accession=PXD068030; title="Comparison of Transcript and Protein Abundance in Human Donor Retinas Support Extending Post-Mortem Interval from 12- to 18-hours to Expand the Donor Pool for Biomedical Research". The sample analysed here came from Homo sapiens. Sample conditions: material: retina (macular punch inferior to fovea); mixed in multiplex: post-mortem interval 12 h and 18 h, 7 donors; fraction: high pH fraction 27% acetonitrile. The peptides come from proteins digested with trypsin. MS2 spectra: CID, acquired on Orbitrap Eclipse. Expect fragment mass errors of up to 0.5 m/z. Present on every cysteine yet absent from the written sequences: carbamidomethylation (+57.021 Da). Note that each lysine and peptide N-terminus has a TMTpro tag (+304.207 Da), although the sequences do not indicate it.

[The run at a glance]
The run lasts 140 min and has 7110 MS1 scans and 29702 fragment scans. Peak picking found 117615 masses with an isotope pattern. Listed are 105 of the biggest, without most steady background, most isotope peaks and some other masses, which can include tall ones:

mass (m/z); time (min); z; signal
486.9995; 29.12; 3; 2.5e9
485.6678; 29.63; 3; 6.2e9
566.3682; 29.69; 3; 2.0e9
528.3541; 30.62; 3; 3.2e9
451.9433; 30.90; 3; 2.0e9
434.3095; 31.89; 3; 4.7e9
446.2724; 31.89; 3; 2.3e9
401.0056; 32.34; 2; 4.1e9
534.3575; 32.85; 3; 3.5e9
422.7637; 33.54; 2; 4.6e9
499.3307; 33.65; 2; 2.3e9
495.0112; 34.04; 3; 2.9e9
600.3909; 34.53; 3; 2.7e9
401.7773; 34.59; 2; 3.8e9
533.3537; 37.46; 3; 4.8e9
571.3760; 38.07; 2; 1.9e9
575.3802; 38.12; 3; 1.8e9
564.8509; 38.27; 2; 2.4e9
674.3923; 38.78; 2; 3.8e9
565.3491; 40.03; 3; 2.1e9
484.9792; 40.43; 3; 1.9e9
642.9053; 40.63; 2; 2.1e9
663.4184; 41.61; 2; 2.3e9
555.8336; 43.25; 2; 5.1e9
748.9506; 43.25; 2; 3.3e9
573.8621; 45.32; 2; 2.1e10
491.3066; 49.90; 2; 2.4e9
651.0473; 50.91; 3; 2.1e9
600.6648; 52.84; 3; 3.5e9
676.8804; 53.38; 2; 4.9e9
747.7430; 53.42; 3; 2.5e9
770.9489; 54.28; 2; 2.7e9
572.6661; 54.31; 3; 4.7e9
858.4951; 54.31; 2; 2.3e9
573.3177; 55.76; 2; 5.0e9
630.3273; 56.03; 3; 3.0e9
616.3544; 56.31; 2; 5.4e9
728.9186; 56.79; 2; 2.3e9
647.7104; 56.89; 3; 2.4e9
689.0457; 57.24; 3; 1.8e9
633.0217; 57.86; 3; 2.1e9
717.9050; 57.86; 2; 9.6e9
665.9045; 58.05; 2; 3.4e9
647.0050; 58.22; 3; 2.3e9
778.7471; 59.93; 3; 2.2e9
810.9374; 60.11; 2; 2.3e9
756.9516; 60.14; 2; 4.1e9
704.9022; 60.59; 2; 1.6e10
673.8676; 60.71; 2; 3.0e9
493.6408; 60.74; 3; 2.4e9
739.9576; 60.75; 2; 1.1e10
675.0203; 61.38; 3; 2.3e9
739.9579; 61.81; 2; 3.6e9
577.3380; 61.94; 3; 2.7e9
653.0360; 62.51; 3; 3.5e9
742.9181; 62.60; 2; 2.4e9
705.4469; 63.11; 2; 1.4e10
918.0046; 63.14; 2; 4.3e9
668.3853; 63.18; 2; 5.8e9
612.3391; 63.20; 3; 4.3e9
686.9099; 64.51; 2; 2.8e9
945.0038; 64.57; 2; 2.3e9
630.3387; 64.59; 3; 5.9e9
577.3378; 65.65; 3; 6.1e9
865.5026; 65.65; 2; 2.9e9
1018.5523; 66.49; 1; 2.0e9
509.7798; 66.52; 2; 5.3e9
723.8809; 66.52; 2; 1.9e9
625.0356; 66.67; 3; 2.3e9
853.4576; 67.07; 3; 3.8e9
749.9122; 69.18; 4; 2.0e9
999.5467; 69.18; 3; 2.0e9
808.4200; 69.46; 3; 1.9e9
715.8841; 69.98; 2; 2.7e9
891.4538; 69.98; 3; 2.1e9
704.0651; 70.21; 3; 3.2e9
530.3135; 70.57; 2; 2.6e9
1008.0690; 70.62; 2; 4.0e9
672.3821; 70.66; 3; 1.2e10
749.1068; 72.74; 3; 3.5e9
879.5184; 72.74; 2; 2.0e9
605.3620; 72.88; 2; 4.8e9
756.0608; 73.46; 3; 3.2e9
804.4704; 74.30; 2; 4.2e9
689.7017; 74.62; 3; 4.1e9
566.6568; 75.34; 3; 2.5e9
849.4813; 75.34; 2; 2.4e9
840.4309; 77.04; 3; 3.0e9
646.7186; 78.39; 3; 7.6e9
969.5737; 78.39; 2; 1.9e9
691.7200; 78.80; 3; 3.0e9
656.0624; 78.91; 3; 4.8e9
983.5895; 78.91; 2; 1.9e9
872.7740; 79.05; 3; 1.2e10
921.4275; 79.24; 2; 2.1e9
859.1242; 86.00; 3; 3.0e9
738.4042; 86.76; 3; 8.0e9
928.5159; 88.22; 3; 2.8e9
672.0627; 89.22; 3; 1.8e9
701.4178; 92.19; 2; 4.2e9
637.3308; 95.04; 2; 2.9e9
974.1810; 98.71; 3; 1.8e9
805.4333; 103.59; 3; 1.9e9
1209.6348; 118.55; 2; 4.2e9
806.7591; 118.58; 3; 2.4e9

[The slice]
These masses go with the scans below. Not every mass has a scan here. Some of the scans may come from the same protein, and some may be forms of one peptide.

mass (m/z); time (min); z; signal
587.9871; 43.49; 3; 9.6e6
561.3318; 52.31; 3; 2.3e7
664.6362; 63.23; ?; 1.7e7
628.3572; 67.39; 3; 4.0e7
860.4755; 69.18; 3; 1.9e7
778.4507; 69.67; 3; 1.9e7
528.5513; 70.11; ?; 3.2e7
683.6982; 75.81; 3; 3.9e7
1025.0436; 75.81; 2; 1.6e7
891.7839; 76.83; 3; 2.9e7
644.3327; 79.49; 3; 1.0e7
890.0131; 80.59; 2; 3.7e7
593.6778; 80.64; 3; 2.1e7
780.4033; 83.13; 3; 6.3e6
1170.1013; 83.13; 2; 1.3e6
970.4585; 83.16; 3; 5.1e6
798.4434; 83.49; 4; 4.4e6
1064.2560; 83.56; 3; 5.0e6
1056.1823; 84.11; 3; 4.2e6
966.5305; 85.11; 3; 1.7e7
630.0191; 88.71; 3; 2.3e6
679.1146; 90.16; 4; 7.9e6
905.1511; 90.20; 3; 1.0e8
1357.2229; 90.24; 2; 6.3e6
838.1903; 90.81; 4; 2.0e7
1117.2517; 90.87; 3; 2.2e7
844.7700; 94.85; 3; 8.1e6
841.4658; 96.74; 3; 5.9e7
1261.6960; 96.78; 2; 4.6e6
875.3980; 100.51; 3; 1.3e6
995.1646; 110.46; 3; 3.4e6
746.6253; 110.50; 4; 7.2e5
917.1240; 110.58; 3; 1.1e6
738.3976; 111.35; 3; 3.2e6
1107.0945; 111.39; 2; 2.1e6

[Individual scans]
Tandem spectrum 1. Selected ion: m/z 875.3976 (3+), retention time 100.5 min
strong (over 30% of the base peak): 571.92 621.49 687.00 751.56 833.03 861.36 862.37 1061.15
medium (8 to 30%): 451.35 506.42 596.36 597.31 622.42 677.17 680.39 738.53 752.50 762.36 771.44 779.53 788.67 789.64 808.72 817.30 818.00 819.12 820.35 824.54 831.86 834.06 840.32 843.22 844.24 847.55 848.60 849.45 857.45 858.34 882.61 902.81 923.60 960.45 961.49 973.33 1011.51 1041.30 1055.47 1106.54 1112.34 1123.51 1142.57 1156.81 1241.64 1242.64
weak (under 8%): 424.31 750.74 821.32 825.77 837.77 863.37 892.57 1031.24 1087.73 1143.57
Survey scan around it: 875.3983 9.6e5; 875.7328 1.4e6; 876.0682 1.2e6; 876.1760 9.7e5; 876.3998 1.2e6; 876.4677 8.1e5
Peptide call: DNSNLYMVMEYVPGGEMFSH (90%)
Ion assignments:
mz,ion
571.92,b7(2+)
621.49,b3 or b8(2+)
687.00,b9(2+)
751.56,b10(2+)
833.03,b11(2+)
848.60,b5
861.36,y8
862.37,y8+i
882.61,b12(2+)
960.45,y9
961.49,y9+i
1011.51,b6
1123.51,y10
1142.57,b7
1143.57,b7+i
1241.64,b8
1242.64,b8+i

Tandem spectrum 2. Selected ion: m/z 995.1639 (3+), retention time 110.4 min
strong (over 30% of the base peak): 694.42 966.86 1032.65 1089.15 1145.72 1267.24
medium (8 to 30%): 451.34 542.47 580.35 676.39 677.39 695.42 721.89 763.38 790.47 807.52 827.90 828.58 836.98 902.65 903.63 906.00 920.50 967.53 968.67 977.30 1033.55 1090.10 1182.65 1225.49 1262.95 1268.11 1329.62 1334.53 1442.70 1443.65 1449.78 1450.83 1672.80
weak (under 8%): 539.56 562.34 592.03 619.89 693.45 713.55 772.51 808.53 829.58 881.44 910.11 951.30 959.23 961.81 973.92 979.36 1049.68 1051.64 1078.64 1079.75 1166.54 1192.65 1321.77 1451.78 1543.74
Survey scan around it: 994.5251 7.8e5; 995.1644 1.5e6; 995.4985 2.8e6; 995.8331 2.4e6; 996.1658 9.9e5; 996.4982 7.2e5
Peptide call: LAICDECYITEMEMLLNEK (99%)
Ion assignments:
mz,ion
451.34,y1
562.34,y2-H2O
580.35,y2
676.39,y3-H2O
677.39,y3-NH3
694.42,y3
695.42,y3+i
721.89,b9(2+)
772.51,b10(2+)
790.47,y4-NH3
807.52,y4
808.53,y4+i
827.90,y11(2+) or b11-H2O(2+)
836.98,b11(2+)
902.65,b12(2+) or y5-H2O
920.50,y5
966.86,b13(2+)
1032.65,b14(2+)
1051.64,y6
1089.15,b15(2+)
1145.72,b16(2+)
1166.54,b7
1182.65,y16-H2O(2+)
1267.24,b18(2+)
1329.62,b8
1442.70,b9
1443.65,b9+i
1543.74,b10
1672.80,b11

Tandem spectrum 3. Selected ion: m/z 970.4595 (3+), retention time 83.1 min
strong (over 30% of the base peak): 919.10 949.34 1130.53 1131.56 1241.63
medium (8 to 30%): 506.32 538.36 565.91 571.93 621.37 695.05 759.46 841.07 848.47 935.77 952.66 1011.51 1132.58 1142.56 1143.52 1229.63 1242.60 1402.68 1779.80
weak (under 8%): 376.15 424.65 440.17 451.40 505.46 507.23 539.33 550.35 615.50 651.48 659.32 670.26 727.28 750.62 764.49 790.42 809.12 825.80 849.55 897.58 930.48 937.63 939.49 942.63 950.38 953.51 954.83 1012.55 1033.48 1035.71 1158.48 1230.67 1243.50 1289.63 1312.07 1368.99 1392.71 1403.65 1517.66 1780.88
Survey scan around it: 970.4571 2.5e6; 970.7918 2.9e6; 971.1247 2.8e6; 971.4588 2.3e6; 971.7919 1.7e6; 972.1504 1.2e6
Compared with scan 1, this peptide measures about 285.19 Da heavier. The peaks in common include that scan's b5, b6, b7, b7(2+) and b8.
Peptide call: DNSNLYMVM(+15.99)EYVPGGEMFSHLR (98%)
Ion assignments:
mz,ion
506.32,a2
565.91,y10(2+)
571.93,b7(2+)
615.50,y11(2+)
621.37,b3
659.32,y5
695.05,b9(2+)
759.46,b10(2+)
790.42,y6
841.07,b11(2+)
848.47,b5
849.55,b5+i
1011.51,b6
1012.55,b6+i
1033.48,y9
1130.53,y10
1131.56,y10+i
1142.56,b7
1143.52,b7+i
1229.63,y11
1230.67,y11+i
1241.63,b8
1242.60,b8+i
1312.07,b20(2+)
1392.71,y12
1517.66,b10
1779.80,b12
1780.88,b12+i

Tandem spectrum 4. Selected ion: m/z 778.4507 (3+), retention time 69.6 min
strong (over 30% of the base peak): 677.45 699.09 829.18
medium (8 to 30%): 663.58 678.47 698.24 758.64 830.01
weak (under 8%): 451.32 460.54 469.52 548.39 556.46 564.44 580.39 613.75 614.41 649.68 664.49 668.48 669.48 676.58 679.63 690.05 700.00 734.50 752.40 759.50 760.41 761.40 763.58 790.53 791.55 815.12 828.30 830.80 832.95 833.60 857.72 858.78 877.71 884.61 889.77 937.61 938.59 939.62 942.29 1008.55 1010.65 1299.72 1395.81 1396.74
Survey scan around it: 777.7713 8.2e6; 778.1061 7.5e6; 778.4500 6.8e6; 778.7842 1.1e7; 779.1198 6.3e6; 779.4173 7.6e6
Peptide call: EAHGIVVTDVAFLPEK (99%)
Ion assignments:
mz,ion
451.32,y1
469.52,y5(2+)
613.75,b9(2+)
614.41,a3
663.58,b10(2+)
677.45,y3
678.47,y3+i
690.05,b11-H2O(2+)
699.09,b11(2+)
790.53,y4
791.55,y4+i
829.18,b13(2+)
937.61,y5
938.59,y5+i
1008.55,y6

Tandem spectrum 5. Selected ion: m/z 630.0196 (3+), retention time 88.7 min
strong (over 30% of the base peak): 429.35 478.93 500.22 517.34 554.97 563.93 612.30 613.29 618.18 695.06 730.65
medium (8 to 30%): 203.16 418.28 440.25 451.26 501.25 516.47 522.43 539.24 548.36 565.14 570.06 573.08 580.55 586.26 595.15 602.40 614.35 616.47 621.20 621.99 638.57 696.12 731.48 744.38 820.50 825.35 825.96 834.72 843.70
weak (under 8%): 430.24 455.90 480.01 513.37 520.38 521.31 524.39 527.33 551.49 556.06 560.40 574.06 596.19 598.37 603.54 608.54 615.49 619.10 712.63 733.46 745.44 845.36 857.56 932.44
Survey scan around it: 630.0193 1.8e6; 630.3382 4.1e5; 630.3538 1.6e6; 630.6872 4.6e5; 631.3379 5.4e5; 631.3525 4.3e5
Peptide call: TGAPIIVSTMLAPEPS (90%)
Ion assignments:
mz,ion
203.16,y2
429.35,y4 or b6(2+)
478.93,b7(2+)
500.22,y5
501.25,y5+i
513.37,b8-H2O(2+)
522.43,b8(2+)
563.93,b9-H2O(2+)
573.08,b9(2+)
613.29,y6
614.35,y6+i
638.57,b10(2+)
695.06,b11(2+)
730.65,b12(2+)
744.38,y7
745.44,y7+i
843.70,b14(2+)
845.36,y8
857.56,b6
932.44,y9

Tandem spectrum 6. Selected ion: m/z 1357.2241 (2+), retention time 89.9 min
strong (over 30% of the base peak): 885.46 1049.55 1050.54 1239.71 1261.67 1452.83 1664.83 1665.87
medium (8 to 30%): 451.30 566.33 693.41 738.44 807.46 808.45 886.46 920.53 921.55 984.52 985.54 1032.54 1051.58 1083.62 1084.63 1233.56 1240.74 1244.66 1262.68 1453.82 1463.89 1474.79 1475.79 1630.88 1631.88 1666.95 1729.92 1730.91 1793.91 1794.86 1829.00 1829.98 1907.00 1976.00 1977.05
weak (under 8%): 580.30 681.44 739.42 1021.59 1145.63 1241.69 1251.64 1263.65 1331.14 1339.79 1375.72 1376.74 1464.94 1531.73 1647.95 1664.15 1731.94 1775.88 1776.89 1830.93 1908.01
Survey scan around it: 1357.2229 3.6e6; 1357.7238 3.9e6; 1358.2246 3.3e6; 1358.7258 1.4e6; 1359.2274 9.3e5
Peptide call: GMSLNLEPDNVGVVVFGN(+0.98)DK (98%)
Ion assignments:
mz,ion
451.30,y1
566.33,y2
580.30,b3
681.44,y3
693.41,b4
738.44,y4
739.42,y4+i
807.46,b5
808.45,b5+i
885.46,y5
886.46,y5+i
920.53,b6
921.55,b6+i
984.52,y6
985.54,y6+i
1021.59,a7
1032.54,b7-NH3
1049.55,b7
1050.54,b7+i
1083.62,y7
1084.63,y7+i
1239.71,y9
1240.74,y9+i
1244.66,b9-NH3
1261.67,b9
1262.68,b9+i
1375.72,b10
1376.74,b10+i
1452.83,y11
1453.82,y11+i
1474.79,b11
1475.79,b11+i
1531.73,b12
1630.88,b13
1631.88,b13+i
1647.95,y13-NH3
1664.83,y13
1665.87,y13+i
1729.92,b14
1730.91,b14+i
1775.88,y14-H2O
1776.89,y14-NH3
1793.91,y14
1794.86,y14+i
1829.00,b15
1829.98,b15+i
1907.00,y15
1908.01,y15+i
1976.00,b16
1977.05,b16+i

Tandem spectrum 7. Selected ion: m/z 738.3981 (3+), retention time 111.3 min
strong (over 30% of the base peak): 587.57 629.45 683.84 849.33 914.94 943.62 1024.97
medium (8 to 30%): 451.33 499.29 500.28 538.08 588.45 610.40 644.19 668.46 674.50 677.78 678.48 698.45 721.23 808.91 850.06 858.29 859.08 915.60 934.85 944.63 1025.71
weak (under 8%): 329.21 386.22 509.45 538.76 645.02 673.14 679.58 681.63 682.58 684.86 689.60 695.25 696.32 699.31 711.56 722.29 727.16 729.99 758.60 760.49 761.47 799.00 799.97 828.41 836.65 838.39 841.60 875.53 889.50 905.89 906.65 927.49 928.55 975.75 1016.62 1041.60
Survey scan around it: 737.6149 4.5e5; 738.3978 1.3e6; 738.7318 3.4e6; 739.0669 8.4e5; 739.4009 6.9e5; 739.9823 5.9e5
Peptide call: LGDAVEQGVINNTVLGYF (90%)
Ion assignments:
mz,ion
329.21,y2
386.22,y3
499.29,y4
587.57,b9(2+)
644.19,b10(2+)
760.49,b5
761.47,b5+i
808.91,b13(2+)
849.33,b14-H2O(2+)
858.29,b14(2+)
889.50,b6
914.94,b15(2+)
927.49,y8
928.55,y8+i
1024.97,b17(2+)

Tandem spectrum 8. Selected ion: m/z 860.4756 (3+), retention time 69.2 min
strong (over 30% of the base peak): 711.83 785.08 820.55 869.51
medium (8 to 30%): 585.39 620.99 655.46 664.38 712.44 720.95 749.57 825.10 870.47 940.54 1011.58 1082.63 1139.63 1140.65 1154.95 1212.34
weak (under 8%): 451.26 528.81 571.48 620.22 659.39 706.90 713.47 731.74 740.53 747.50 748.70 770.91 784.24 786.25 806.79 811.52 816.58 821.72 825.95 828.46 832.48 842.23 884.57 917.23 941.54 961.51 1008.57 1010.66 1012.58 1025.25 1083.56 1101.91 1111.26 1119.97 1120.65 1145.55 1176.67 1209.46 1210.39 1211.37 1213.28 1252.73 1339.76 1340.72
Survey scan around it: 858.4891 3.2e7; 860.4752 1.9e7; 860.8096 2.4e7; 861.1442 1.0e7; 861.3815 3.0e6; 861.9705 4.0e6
Peptide call: SELLHGDLASLGAAAPLQTASPR (99%)
Ion assignments:
mz,ion
528.81,b7(2+)
585.39,b8(2+)
620.99,b9(2+)
655.46,b10-H2O(2+)
659.39,y6
664.38,b10(2+)
711.83,b11-H2O(2+)
720.95,b11(2+)
747.50,b4
748.70,b4+i
749.57,b12(2+)
785.08,b13(2+)
869.51,y8
870.47,y8+i
884.57,b5
917.23,y19(2+)
940.54,y9
1011.58,y10
1012.58,y10+i
1025.25,b18(2+)
1082.63,y11
1083.56,y11+i
1111.26,b20(2+)
1139.63,y12
1140.65,y12+i
1154.95,b21(2+)
1252.73,y13
1339.76,y14
1340.72,y14+i

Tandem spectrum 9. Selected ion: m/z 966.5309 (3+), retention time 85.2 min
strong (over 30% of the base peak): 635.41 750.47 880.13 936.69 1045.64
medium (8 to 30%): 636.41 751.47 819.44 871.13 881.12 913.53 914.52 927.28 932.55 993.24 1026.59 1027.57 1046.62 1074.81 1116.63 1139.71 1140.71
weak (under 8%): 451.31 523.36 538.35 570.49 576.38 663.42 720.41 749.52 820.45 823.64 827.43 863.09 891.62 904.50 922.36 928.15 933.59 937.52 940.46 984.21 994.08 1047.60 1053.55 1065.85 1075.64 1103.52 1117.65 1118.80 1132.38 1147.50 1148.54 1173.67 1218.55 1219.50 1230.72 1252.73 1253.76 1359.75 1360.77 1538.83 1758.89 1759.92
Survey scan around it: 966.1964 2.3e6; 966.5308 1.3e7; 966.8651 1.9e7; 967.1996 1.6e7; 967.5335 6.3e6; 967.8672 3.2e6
Peptide call: GDVSGVLIAGGEN(+0.98)GNIILYDPSK (85%) or GDVSGVLIAGGENGN(+0.98)IILYDPSK (10%)
Ion assignments for the leading candidate:
mz,ion
451.31,y1
538.35,y2
570.49,y7(2+)
576.38,b3
635.41,y3
636.41,y3+i
663.42,b4
720.41,b5
750.47,y4
751.47,y4+i
819.44,b6
820.45,b6+i
823.64,b15(2+)
863.09,y13(2+)
871.13,b16-H2O(2+)
880.13,b16(2+)
891.62,y14(2+)
913.53,y5
927.28,y15(2+)
932.55,b7
933.59,b7+i
936.69,b17(2+)
993.24,b18(2+)
1026.59,y6
1045.64,b8
1046.62,b8+i
1074.81,b19(2+)
1116.63,b9
1117.65,b9+i
1139.71,y7
1140.71,y7+i
1173.67,b10
1230.72,b11
1252.73,y8
1253.76,y8+i
1359.75,b12
1360.77,b12+i
1538.83,y11
1758.89,b16
1759.92,b16+i

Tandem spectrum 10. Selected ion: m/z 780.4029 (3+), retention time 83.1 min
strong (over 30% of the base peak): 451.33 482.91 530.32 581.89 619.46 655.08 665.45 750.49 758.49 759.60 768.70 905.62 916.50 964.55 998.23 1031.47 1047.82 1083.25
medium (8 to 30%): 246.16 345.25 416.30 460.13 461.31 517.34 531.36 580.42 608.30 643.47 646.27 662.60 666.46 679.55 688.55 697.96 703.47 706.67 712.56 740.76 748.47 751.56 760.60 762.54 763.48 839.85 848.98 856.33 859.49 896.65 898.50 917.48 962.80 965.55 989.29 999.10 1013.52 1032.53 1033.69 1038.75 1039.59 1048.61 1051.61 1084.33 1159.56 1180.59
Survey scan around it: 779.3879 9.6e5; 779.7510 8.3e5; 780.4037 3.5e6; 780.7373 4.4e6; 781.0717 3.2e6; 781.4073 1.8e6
Peptide call: GVFGIWSEGADGTDINAVAR (99%)
Ion assignments:
mz,ion
246.16,y2
345.25,y3
416.30,y4
461.31,b2
530.32,y5
531.36,y5+i
580.42,a3 or y12(2+)
608.30,b3
643.47,y6
655.08,b10(2+)
665.45,b4
666.46,b4+i
688.55,y14(2+)
703.47,b11-H2O(2+)
712.56,b11(2+)
758.49,y7
848.98,b14(2+)
859.49,y8
896.65,b15-H2O(2+)
898.50,y9-H2O
905.62,b15(2+)
916.50,y9
917.48,y9+i
962.80,b16(2+)
964.55,b6
965.55,b6+i
998.23,b17(2+)
1013.52,y10-H2O
1031.47,y10
1032.53,y10+i
1038.75,b18-H2O(2+)
1047.82,b18(2+)
1051.61,b7
1083.25,b19(2+)
1159.56,y12
1180.59,b8

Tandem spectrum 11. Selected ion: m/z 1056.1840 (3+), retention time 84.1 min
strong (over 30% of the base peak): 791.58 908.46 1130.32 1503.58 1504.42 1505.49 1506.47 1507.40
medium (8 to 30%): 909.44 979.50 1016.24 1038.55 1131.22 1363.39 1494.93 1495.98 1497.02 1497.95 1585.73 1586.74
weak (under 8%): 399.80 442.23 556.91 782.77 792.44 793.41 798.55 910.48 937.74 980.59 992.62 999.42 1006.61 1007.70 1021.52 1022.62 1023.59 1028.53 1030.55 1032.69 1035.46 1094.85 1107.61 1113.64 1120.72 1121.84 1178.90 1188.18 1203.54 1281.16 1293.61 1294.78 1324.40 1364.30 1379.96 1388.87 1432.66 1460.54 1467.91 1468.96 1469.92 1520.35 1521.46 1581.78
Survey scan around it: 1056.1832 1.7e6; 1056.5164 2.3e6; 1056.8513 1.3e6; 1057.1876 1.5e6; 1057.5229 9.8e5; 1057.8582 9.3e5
Peptide call: SQSWDAAGWYEGPWENAESLRPLGR (99%)
Ion assignments:
mz,ion
399.80,y7(2+)
442.23,y4
556.91,y10(2+)
791.58,y14(2+)
798.55,y7
908.46,b5
909.44,b5+i
937.74,y16(2+)
979.50,b6
1030.55,y17(2+)
1107.61,b8
1120.72,b17(2+)
1130.32,y20(2+)
1293.61,b9
1294.78,b9+i
1324.40,y23(2+)
1363.39,b21(2+)
1497.02,b24(2+)
1581.78,y14
1585.73,b11
1586.74,b11+i

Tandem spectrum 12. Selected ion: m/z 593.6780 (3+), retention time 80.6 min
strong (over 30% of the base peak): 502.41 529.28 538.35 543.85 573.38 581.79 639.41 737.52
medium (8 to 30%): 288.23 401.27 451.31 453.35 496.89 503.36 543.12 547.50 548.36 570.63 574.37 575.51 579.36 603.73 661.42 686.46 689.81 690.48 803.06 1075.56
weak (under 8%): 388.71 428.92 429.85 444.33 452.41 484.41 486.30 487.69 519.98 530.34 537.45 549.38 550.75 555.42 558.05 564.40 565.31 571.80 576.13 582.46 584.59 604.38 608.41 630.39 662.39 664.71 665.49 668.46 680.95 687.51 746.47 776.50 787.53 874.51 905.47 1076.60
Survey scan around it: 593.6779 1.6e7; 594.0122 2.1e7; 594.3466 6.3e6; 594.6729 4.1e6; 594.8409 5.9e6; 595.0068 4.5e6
Peptide call: SGVLDESTIATILR (99%)
Ion assignments:
mz,ion
288.23,y2
401.27,y3
453.35,b6(2+)
484.41,y4-H2O
496.89,b7(2+)
502.41,y4 or y9(2+)
538.35,b8-H2O(2+)
547.50,b8(2+)
548.36,b3
549.38,b3+i
555.42,y5-H2O
573.38,y5
574.37,y5+i
603.73,b9(2+)
630.39,b10-H2O(2+)
639.41,b10(2+)
661.42,b4
662.39,b4+i
668.46,y6-H2O
686.46,y6
687.51,y6+i
689.81,b11(2+)
737.52,b12-H2O(2+)
746.47,b12(2+)
776.50,b5
787.53,y7
803.06,b13(2+)
874.51,y8
905.47,b6
1075.56,b8-H2O
1076.60,b8-H2O+i

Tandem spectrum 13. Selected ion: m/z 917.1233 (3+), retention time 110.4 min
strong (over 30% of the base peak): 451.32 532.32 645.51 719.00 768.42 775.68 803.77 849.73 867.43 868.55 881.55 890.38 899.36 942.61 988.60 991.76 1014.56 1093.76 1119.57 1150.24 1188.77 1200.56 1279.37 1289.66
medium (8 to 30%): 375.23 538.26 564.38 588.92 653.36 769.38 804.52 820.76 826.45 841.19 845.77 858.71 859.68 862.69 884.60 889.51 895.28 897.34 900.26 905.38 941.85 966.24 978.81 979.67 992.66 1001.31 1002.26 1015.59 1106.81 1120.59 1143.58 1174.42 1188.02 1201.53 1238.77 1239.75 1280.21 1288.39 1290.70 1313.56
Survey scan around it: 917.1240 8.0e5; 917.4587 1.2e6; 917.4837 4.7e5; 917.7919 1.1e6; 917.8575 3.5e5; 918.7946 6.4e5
Peptide call: AGVPMEVMGLM(+15.99)LGEFVDDYTVR (98%)
Ion assignments:
mz,ion
375.23,y3
532.32,b3
538.26,y4
653.36,y5
719.00,b11(2+)
768.42,y6
769.38,y6+i
775.68,b12(2+)
803.77,b13(2+)
867.43,y7
868.55,b14(2+)
881.55,y15(2+)
889.51,b6
941.85,b15(2+)
988.60,b7
991.76,b16(2+)
1014.56,y8
1015.59,y8+i
1106.81,b18(2+)
1119.57,b8
1120.59,b8+i
1143.58,y9
1188.02,b19(2+) or y21(2+)
1200.56,y10
1201.53,y10+i
1238.77,b20(2+)
1279.37,b21-H2O(2+)
1288.39,b21(2+)
1289.66,b10
1290.70,b10+i
1313.56,y11

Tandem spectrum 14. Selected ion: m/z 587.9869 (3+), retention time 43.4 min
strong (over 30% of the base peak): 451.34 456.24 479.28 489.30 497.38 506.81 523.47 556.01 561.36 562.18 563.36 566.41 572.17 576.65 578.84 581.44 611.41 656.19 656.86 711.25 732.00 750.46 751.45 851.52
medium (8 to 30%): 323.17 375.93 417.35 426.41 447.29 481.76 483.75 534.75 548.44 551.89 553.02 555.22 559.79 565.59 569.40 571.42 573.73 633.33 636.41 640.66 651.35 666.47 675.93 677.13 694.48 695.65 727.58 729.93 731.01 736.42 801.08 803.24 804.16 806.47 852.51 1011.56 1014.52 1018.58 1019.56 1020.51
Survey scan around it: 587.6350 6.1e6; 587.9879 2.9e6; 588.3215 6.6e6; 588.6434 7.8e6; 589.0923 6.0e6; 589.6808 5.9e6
Peptide call: AQFVTCGQDK (99%)
Ion assignments:
mz,ion
417.35,b5-H2O(2+)
426.41,b5(2+)
451.34,y1
456.24,y5(2+)
497.38,b6-H2O(2+)
534.75,b7(2+)
566.41,y2
651.35,b3
656.19,b9(2+)
694.48,y3
750.46,b4
751.45,y4
851.52,b5
852.51,b5+i
1011.56,b6

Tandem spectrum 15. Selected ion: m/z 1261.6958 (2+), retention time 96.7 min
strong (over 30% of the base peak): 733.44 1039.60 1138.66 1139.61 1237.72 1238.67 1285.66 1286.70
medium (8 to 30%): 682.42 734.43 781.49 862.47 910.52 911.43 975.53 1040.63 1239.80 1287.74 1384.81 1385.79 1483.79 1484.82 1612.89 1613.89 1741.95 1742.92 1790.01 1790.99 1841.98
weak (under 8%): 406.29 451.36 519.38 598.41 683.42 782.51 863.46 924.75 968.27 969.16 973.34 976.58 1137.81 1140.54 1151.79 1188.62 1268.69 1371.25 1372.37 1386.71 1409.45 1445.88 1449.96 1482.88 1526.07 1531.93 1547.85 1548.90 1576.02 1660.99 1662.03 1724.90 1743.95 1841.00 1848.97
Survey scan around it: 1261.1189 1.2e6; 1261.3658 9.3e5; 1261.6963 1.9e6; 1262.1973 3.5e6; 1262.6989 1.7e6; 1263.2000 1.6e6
Peptide call: TLYVEEVVPNVIEPSFGLGR (99%)
Ion assignments:
mz,ion
406.29,b1
519.38,b2
682.42,b3
683.42,b3+i
733.44,y7
734.43,y7+i
781.49,b4
782.51,b4+i
862.47,y8
863.46,y8+i
910.52,b5
911.43,b5+i
975.53,y9
976.58,y9+i
1039.60,b6
1040.63,b6+i
1138.66,b7
1139.61,b7+i
1188.62,y11
1237.72,b8
1238.67,b8+i
1268.69,y12-NH3
1285.66,y12
1286.70,y12+i
1384.81,y13
1385.79,y13+i
1483.79,y14
1484.82,y14+i
1547.85,b11
1548.90,b11+i
1612.89,y15
1613.89,y15+i
1660.99,b12
1662.03,b12+i
1724.90,y16-NH3
1741.95,y16
1790.01,b13
1790.99,b13+i
1841.00,y17

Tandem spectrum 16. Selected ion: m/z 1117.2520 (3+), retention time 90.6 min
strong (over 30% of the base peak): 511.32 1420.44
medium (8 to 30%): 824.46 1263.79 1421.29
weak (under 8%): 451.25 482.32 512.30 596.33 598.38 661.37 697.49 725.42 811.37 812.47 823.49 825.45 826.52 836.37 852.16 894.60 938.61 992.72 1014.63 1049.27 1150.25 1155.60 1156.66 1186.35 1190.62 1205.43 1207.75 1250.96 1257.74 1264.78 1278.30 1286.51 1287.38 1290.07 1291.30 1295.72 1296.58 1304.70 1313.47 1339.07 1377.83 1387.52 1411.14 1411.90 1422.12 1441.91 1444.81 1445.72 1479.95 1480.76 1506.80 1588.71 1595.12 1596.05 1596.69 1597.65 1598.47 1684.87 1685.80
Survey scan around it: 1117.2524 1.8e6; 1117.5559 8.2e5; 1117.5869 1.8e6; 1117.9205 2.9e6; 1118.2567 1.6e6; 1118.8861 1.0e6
Peptide call: YGAEVPAYPLSQVFSDISERPIDPAPAR (90%)
Ion assignments:
mz,ion
511.32,y5
512.30,y5+i
661.37,y12(2+)
725.42,b4
824.46,b5
825.45,b5+i
1155.60,b8
1156.66,b8+i
1257.74,b20(2+)
1263.79,y23(2+)
1313.47,y24(2+)
1420.44,b23(2+)
1441.91,y27(2+)

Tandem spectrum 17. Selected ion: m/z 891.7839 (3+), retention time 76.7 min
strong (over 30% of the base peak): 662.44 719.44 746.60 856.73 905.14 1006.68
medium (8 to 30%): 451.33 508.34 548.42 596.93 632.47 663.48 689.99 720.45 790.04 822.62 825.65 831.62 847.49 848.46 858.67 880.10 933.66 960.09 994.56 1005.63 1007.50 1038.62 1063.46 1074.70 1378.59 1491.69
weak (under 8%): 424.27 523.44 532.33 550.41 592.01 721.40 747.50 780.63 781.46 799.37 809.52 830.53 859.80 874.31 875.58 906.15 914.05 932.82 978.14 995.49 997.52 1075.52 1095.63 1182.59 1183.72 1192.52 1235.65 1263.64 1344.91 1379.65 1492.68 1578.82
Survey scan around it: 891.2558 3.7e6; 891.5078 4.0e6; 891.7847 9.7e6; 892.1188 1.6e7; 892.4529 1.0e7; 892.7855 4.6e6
Peptide call: MAYETYEADLSTFQGPGGK (99%)
Ion assignments:
mz,ion
424.27,y6(2+)
451.33,y1
508.34,y2
548.42,y8(2+) or y3-NH3
592.01,y9(2+)
596.93,b7(2+)
632.47,b8(2+)
662.44,y4
663.48,y4+i
689.99,b9(2+)
719.44,y5
720.45,y5+i
746.60,b10(2+)
790.04,b11(2+)
799.37,b4
830.53,y6-NH3
831.62,b12-H2O(2+)
847.49,y6
848.46,y6+i
905.14,b13-H2O(2+)
914.05,b13(2+)
978.14,b14(2+)
994.56,y7
995.49,y7+i
997.52,b15-H2O(2+)
1006.68,b15(2+)
1063.46,b6
1074.70,b17-H2O(2+)
1095.63,y8
1182.59,y9
1183.72,y9+i
1192.52,b7
1263.64,b8
1378.59,b9
1379.65,b9+i
1491.69,b10
1492.68,b10+i
1578.82,b11

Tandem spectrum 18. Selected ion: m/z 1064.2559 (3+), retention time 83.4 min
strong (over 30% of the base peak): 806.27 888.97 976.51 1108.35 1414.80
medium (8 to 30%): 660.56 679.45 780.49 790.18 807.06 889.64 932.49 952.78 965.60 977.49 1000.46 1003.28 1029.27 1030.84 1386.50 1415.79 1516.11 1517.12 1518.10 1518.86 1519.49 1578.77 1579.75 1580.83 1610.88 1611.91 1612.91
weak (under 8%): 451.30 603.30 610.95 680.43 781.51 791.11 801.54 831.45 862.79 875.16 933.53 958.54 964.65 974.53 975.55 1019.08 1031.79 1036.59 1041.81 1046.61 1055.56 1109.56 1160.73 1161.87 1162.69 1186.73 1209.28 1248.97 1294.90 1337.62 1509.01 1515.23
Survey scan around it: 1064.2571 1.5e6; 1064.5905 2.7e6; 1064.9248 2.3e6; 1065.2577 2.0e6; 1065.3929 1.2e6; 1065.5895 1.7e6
Peptide call: DSGPLSDPITGKPYVPLLEAEEVR (90%)
Ion assignments:
mz,ion
603.30,y5
888.97,b12(2+)
952.78,y14(2+)
976.51,b7
977.49,b7+i
1003.28,y15(2+)
1019.08,b14(2+)
1108.35,y17(2+)
1186.73,b9
1209.28,y19(2+)
1294.90,b19(2+)
1386.50,y23(2+)
1414.80,y12
1415.79,y12+i
1509.01,b23(2+)

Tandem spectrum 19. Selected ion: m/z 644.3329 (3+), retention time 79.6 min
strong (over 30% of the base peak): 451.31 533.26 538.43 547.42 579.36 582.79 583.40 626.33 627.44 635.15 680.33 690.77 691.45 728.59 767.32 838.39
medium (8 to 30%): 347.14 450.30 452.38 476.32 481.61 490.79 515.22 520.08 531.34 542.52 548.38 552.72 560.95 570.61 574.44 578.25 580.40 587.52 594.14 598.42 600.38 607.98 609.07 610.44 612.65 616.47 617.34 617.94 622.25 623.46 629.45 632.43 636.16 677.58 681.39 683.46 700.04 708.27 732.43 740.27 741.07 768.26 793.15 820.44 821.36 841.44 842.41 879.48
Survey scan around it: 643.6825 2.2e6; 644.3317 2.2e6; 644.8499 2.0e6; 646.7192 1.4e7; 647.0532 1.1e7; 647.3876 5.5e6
Peptide call: ALDQFTLASFGEGDR (90%)
Ion assignments:
mz,ion
347.14,y3
476.32,y4 or y9(2+)
533.26,y5
538.43,b7-H2O(2+)
547.42,b7(2+)
582.79,b8(2+)
600.38,y11(2+)
626.33,b9(2+)
680.33,y6
681.39,y6+i
700.04,b10(2+)
728.59,b11(2+)
732.43,b4
767.32,y7
768.26,y7+i
793.15,b12(2+)
838.39,y8
879.48,b5

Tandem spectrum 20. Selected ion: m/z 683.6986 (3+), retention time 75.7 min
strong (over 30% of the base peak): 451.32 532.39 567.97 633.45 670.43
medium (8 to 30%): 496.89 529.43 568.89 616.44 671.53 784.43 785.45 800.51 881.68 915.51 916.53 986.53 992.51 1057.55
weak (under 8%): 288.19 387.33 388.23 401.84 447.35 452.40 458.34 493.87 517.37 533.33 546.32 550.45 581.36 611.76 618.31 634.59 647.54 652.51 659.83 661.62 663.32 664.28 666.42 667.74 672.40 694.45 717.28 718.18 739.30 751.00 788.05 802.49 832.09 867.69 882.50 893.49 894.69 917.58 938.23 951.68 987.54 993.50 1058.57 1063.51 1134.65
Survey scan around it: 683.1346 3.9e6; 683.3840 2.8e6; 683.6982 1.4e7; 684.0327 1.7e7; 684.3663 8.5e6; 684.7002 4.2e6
Peptide call: LVTDCVAAMNPDAVLR (99%)
Ion assignments:
mz,ion
288.19,y2
387.33,y3
493.87,y9(2+)
496.89,b6(2+)
517.37,b2
529.43,y10(2+)
532.39,b7(2+)
567.97,b8(2+)
633.45,b9(2+)
670.43,y6
671.53,y6+i
784.43,y7
785.45,y7+i
881.68,b14(2+)
893.49,b5
894.69,b5+i
915.51,y8
916.53,y8+i
986.53,y9
987.54,y9+i
992.51,b6
993.50,b6+i
1057.55,y10
1058.57,y10+i
1063.51,b7
1134.65,b8

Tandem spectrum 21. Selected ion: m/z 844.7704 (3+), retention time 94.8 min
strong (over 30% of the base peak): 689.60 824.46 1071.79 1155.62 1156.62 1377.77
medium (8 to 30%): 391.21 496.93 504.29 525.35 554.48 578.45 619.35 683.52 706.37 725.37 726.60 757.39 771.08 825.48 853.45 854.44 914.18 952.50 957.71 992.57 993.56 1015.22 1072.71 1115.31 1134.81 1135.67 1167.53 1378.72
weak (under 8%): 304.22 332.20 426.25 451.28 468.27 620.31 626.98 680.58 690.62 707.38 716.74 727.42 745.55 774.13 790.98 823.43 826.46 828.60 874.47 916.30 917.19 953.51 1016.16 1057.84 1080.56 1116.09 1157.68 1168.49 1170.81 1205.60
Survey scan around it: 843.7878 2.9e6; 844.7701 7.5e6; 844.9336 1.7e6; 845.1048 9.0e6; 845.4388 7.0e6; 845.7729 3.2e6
Relative to scan 16, the neutral mass is about 817.44 Da lighter. Shared peaks include scan 16's b4, b5 and b8.
Peptide call: YGAEVPAYPLSQVFSDISER (99%)
Ion assignments:
mz,ion
304.22,y2
391.21,y3
468.27,b1
496.93,b7(2+)
504.29,y4
525.35,b2
578.45,b8(2+) or b3-H2O
619.35,y5
620.31,y5+i
683.52,b10(2+)
689.60,y12(2+)
706.37,y6
725.37,b4
771.08,y13(2+)
790.98,b12(2+)
824.46,b5
825.48,b5+i
853.45,y7
854.44,y7+i
914.18,b14(2+)
952.50,y8
953.51,y8+i
957.71,b15(2+)
992.57,b7
993.56,b7+i
1015.22,b16(2+)
1071.79,b17(2+)
1080.56,y9
1115.31,b18(2+)
1155.62,b8
1156.62,b8+i
1167.53,y10
1168.49,y10+i
1170.81,b19-H2O(2+)
1377.77,y12
1378.72,y12+i

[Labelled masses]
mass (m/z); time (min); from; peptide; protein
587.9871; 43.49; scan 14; AQFVTCGQDK; EML2 (or a close relative)
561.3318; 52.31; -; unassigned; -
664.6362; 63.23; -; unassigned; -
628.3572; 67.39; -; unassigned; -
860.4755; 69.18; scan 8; SELLHGDLASLGAAAPLQTASPR; CTBP2
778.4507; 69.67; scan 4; EAHGIVVTDVAFLPEK; PREB
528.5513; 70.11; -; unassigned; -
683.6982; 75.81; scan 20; LVTDCVAAMNPDAVLR; BPNT1
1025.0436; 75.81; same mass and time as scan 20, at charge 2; LVTDCVAAMNPDAVLR; BPNT1
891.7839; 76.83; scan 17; MAYETYEADLSTFQGPGGK; CTBP2
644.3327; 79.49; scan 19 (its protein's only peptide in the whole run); ALDQFTLASFGEGDR; FRY (rests on one peptide)
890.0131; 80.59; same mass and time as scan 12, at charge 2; SGVLDESTIATILR; OXSR1
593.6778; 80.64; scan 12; SGVLDESTIATILR; OXSR1
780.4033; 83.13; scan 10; GVFGIWSEGADGTDINAVAR; EML2 (or a close relative)
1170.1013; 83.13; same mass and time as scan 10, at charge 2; GVFGIWSEGADGTDINAVAR; EML2 (or a close relative)
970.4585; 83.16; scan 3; DNSNLYMVM(+15.99)EYVPGGEMFSHLR; PRKACA (or a close relative)
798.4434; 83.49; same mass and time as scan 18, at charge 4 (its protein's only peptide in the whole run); DSGPLSDPITGKPYVPLLEAEEVR; DHX30 (rests on one peptide)
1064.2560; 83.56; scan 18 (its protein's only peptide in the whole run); DSGPLSDPITGKPYVPLLEAEEVR; DHX30 (rests on one peptide)
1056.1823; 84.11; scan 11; SQSWDAAGWYEGPWENAESLRPLGR; CTBP2
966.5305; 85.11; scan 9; GDVSGVLIAGGEN(+0.98)GNIILYDPSK (site uncertain); SEC31A
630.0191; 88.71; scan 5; TGAPIIVSTMLAPEPS; CTBP2
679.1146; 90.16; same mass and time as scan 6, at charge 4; GMSLNLEPDNVGVVVFGN(+0.98)DK; ATP5F1A
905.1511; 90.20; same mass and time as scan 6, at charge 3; GMSLNLEPDNVGVVVFGN(+0.98)DK; ATP5F1A
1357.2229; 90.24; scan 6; GMSLNLEPDNVGVVVFGN(+0.98)DK; ATP5F1A
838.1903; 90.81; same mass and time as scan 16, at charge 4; YGAEVPAYPLSQVFSDISERPIDPAPAR; CTBP2
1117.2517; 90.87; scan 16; YGAEVPAYPLSQVFSDISERPIDPAPAR; CTBP2
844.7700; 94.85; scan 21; YGAEVPAYPLSQVFSDISER; CTBP2
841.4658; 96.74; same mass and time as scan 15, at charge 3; TLYVEEVVPNVIEPSFGLGR; GARS1
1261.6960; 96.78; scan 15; TLYVEEVVPNVIEPSFGLGR; GARS1
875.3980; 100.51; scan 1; DNSNLYMVMEYVPGGEMFSH; PRKACA (or a close relative)
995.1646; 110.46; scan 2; LAICDECYITEMEMLLNEK; GARS1
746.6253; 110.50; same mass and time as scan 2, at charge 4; LAICDECYITEMEMLLNEK; GARS1
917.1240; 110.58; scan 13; AGVPMEVMGLM(+15.99)LGEFVDDYTVR; PSMD14
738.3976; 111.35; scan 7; LGDAVEQGVINNTVLGYF; GARS1
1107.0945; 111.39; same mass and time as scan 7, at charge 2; LGDAVEQGVINNTVLGYF; GARS1

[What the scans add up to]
- Scans 1 and 3: 2 peptides of cAMP-dependent protein kinase catalytic subunit alpha (PRKACA, P17612). These scans cover residues 113-134 of its 351 residues. Each could also come from a close relative.
- Scans 2, 7 and 15: 3 peptides of Glycine--tRNA ligase (GARS1, P41250). These scans cover residues 392-409, 519-537 and 564-583 of its 739 residues.
- Scans 5, 8, 11, 16, 17 and 21: 6 peptides of Isoform 2 of C-terminal-binding protein 2 (CTBP2, P56545-2). These scans cover residues 13-37, 198-225, 268-286, 376-398 and 545-560 of its 985 residues.
- Scans 10 and 14: 2 peptides of Isoform 2 of Echinoderm microtubule-associated protein-like 2 (EML2, O95834-2). These scans cover residues 537-546 and 709-728 of its 796 residues. Each could also come from a close relative.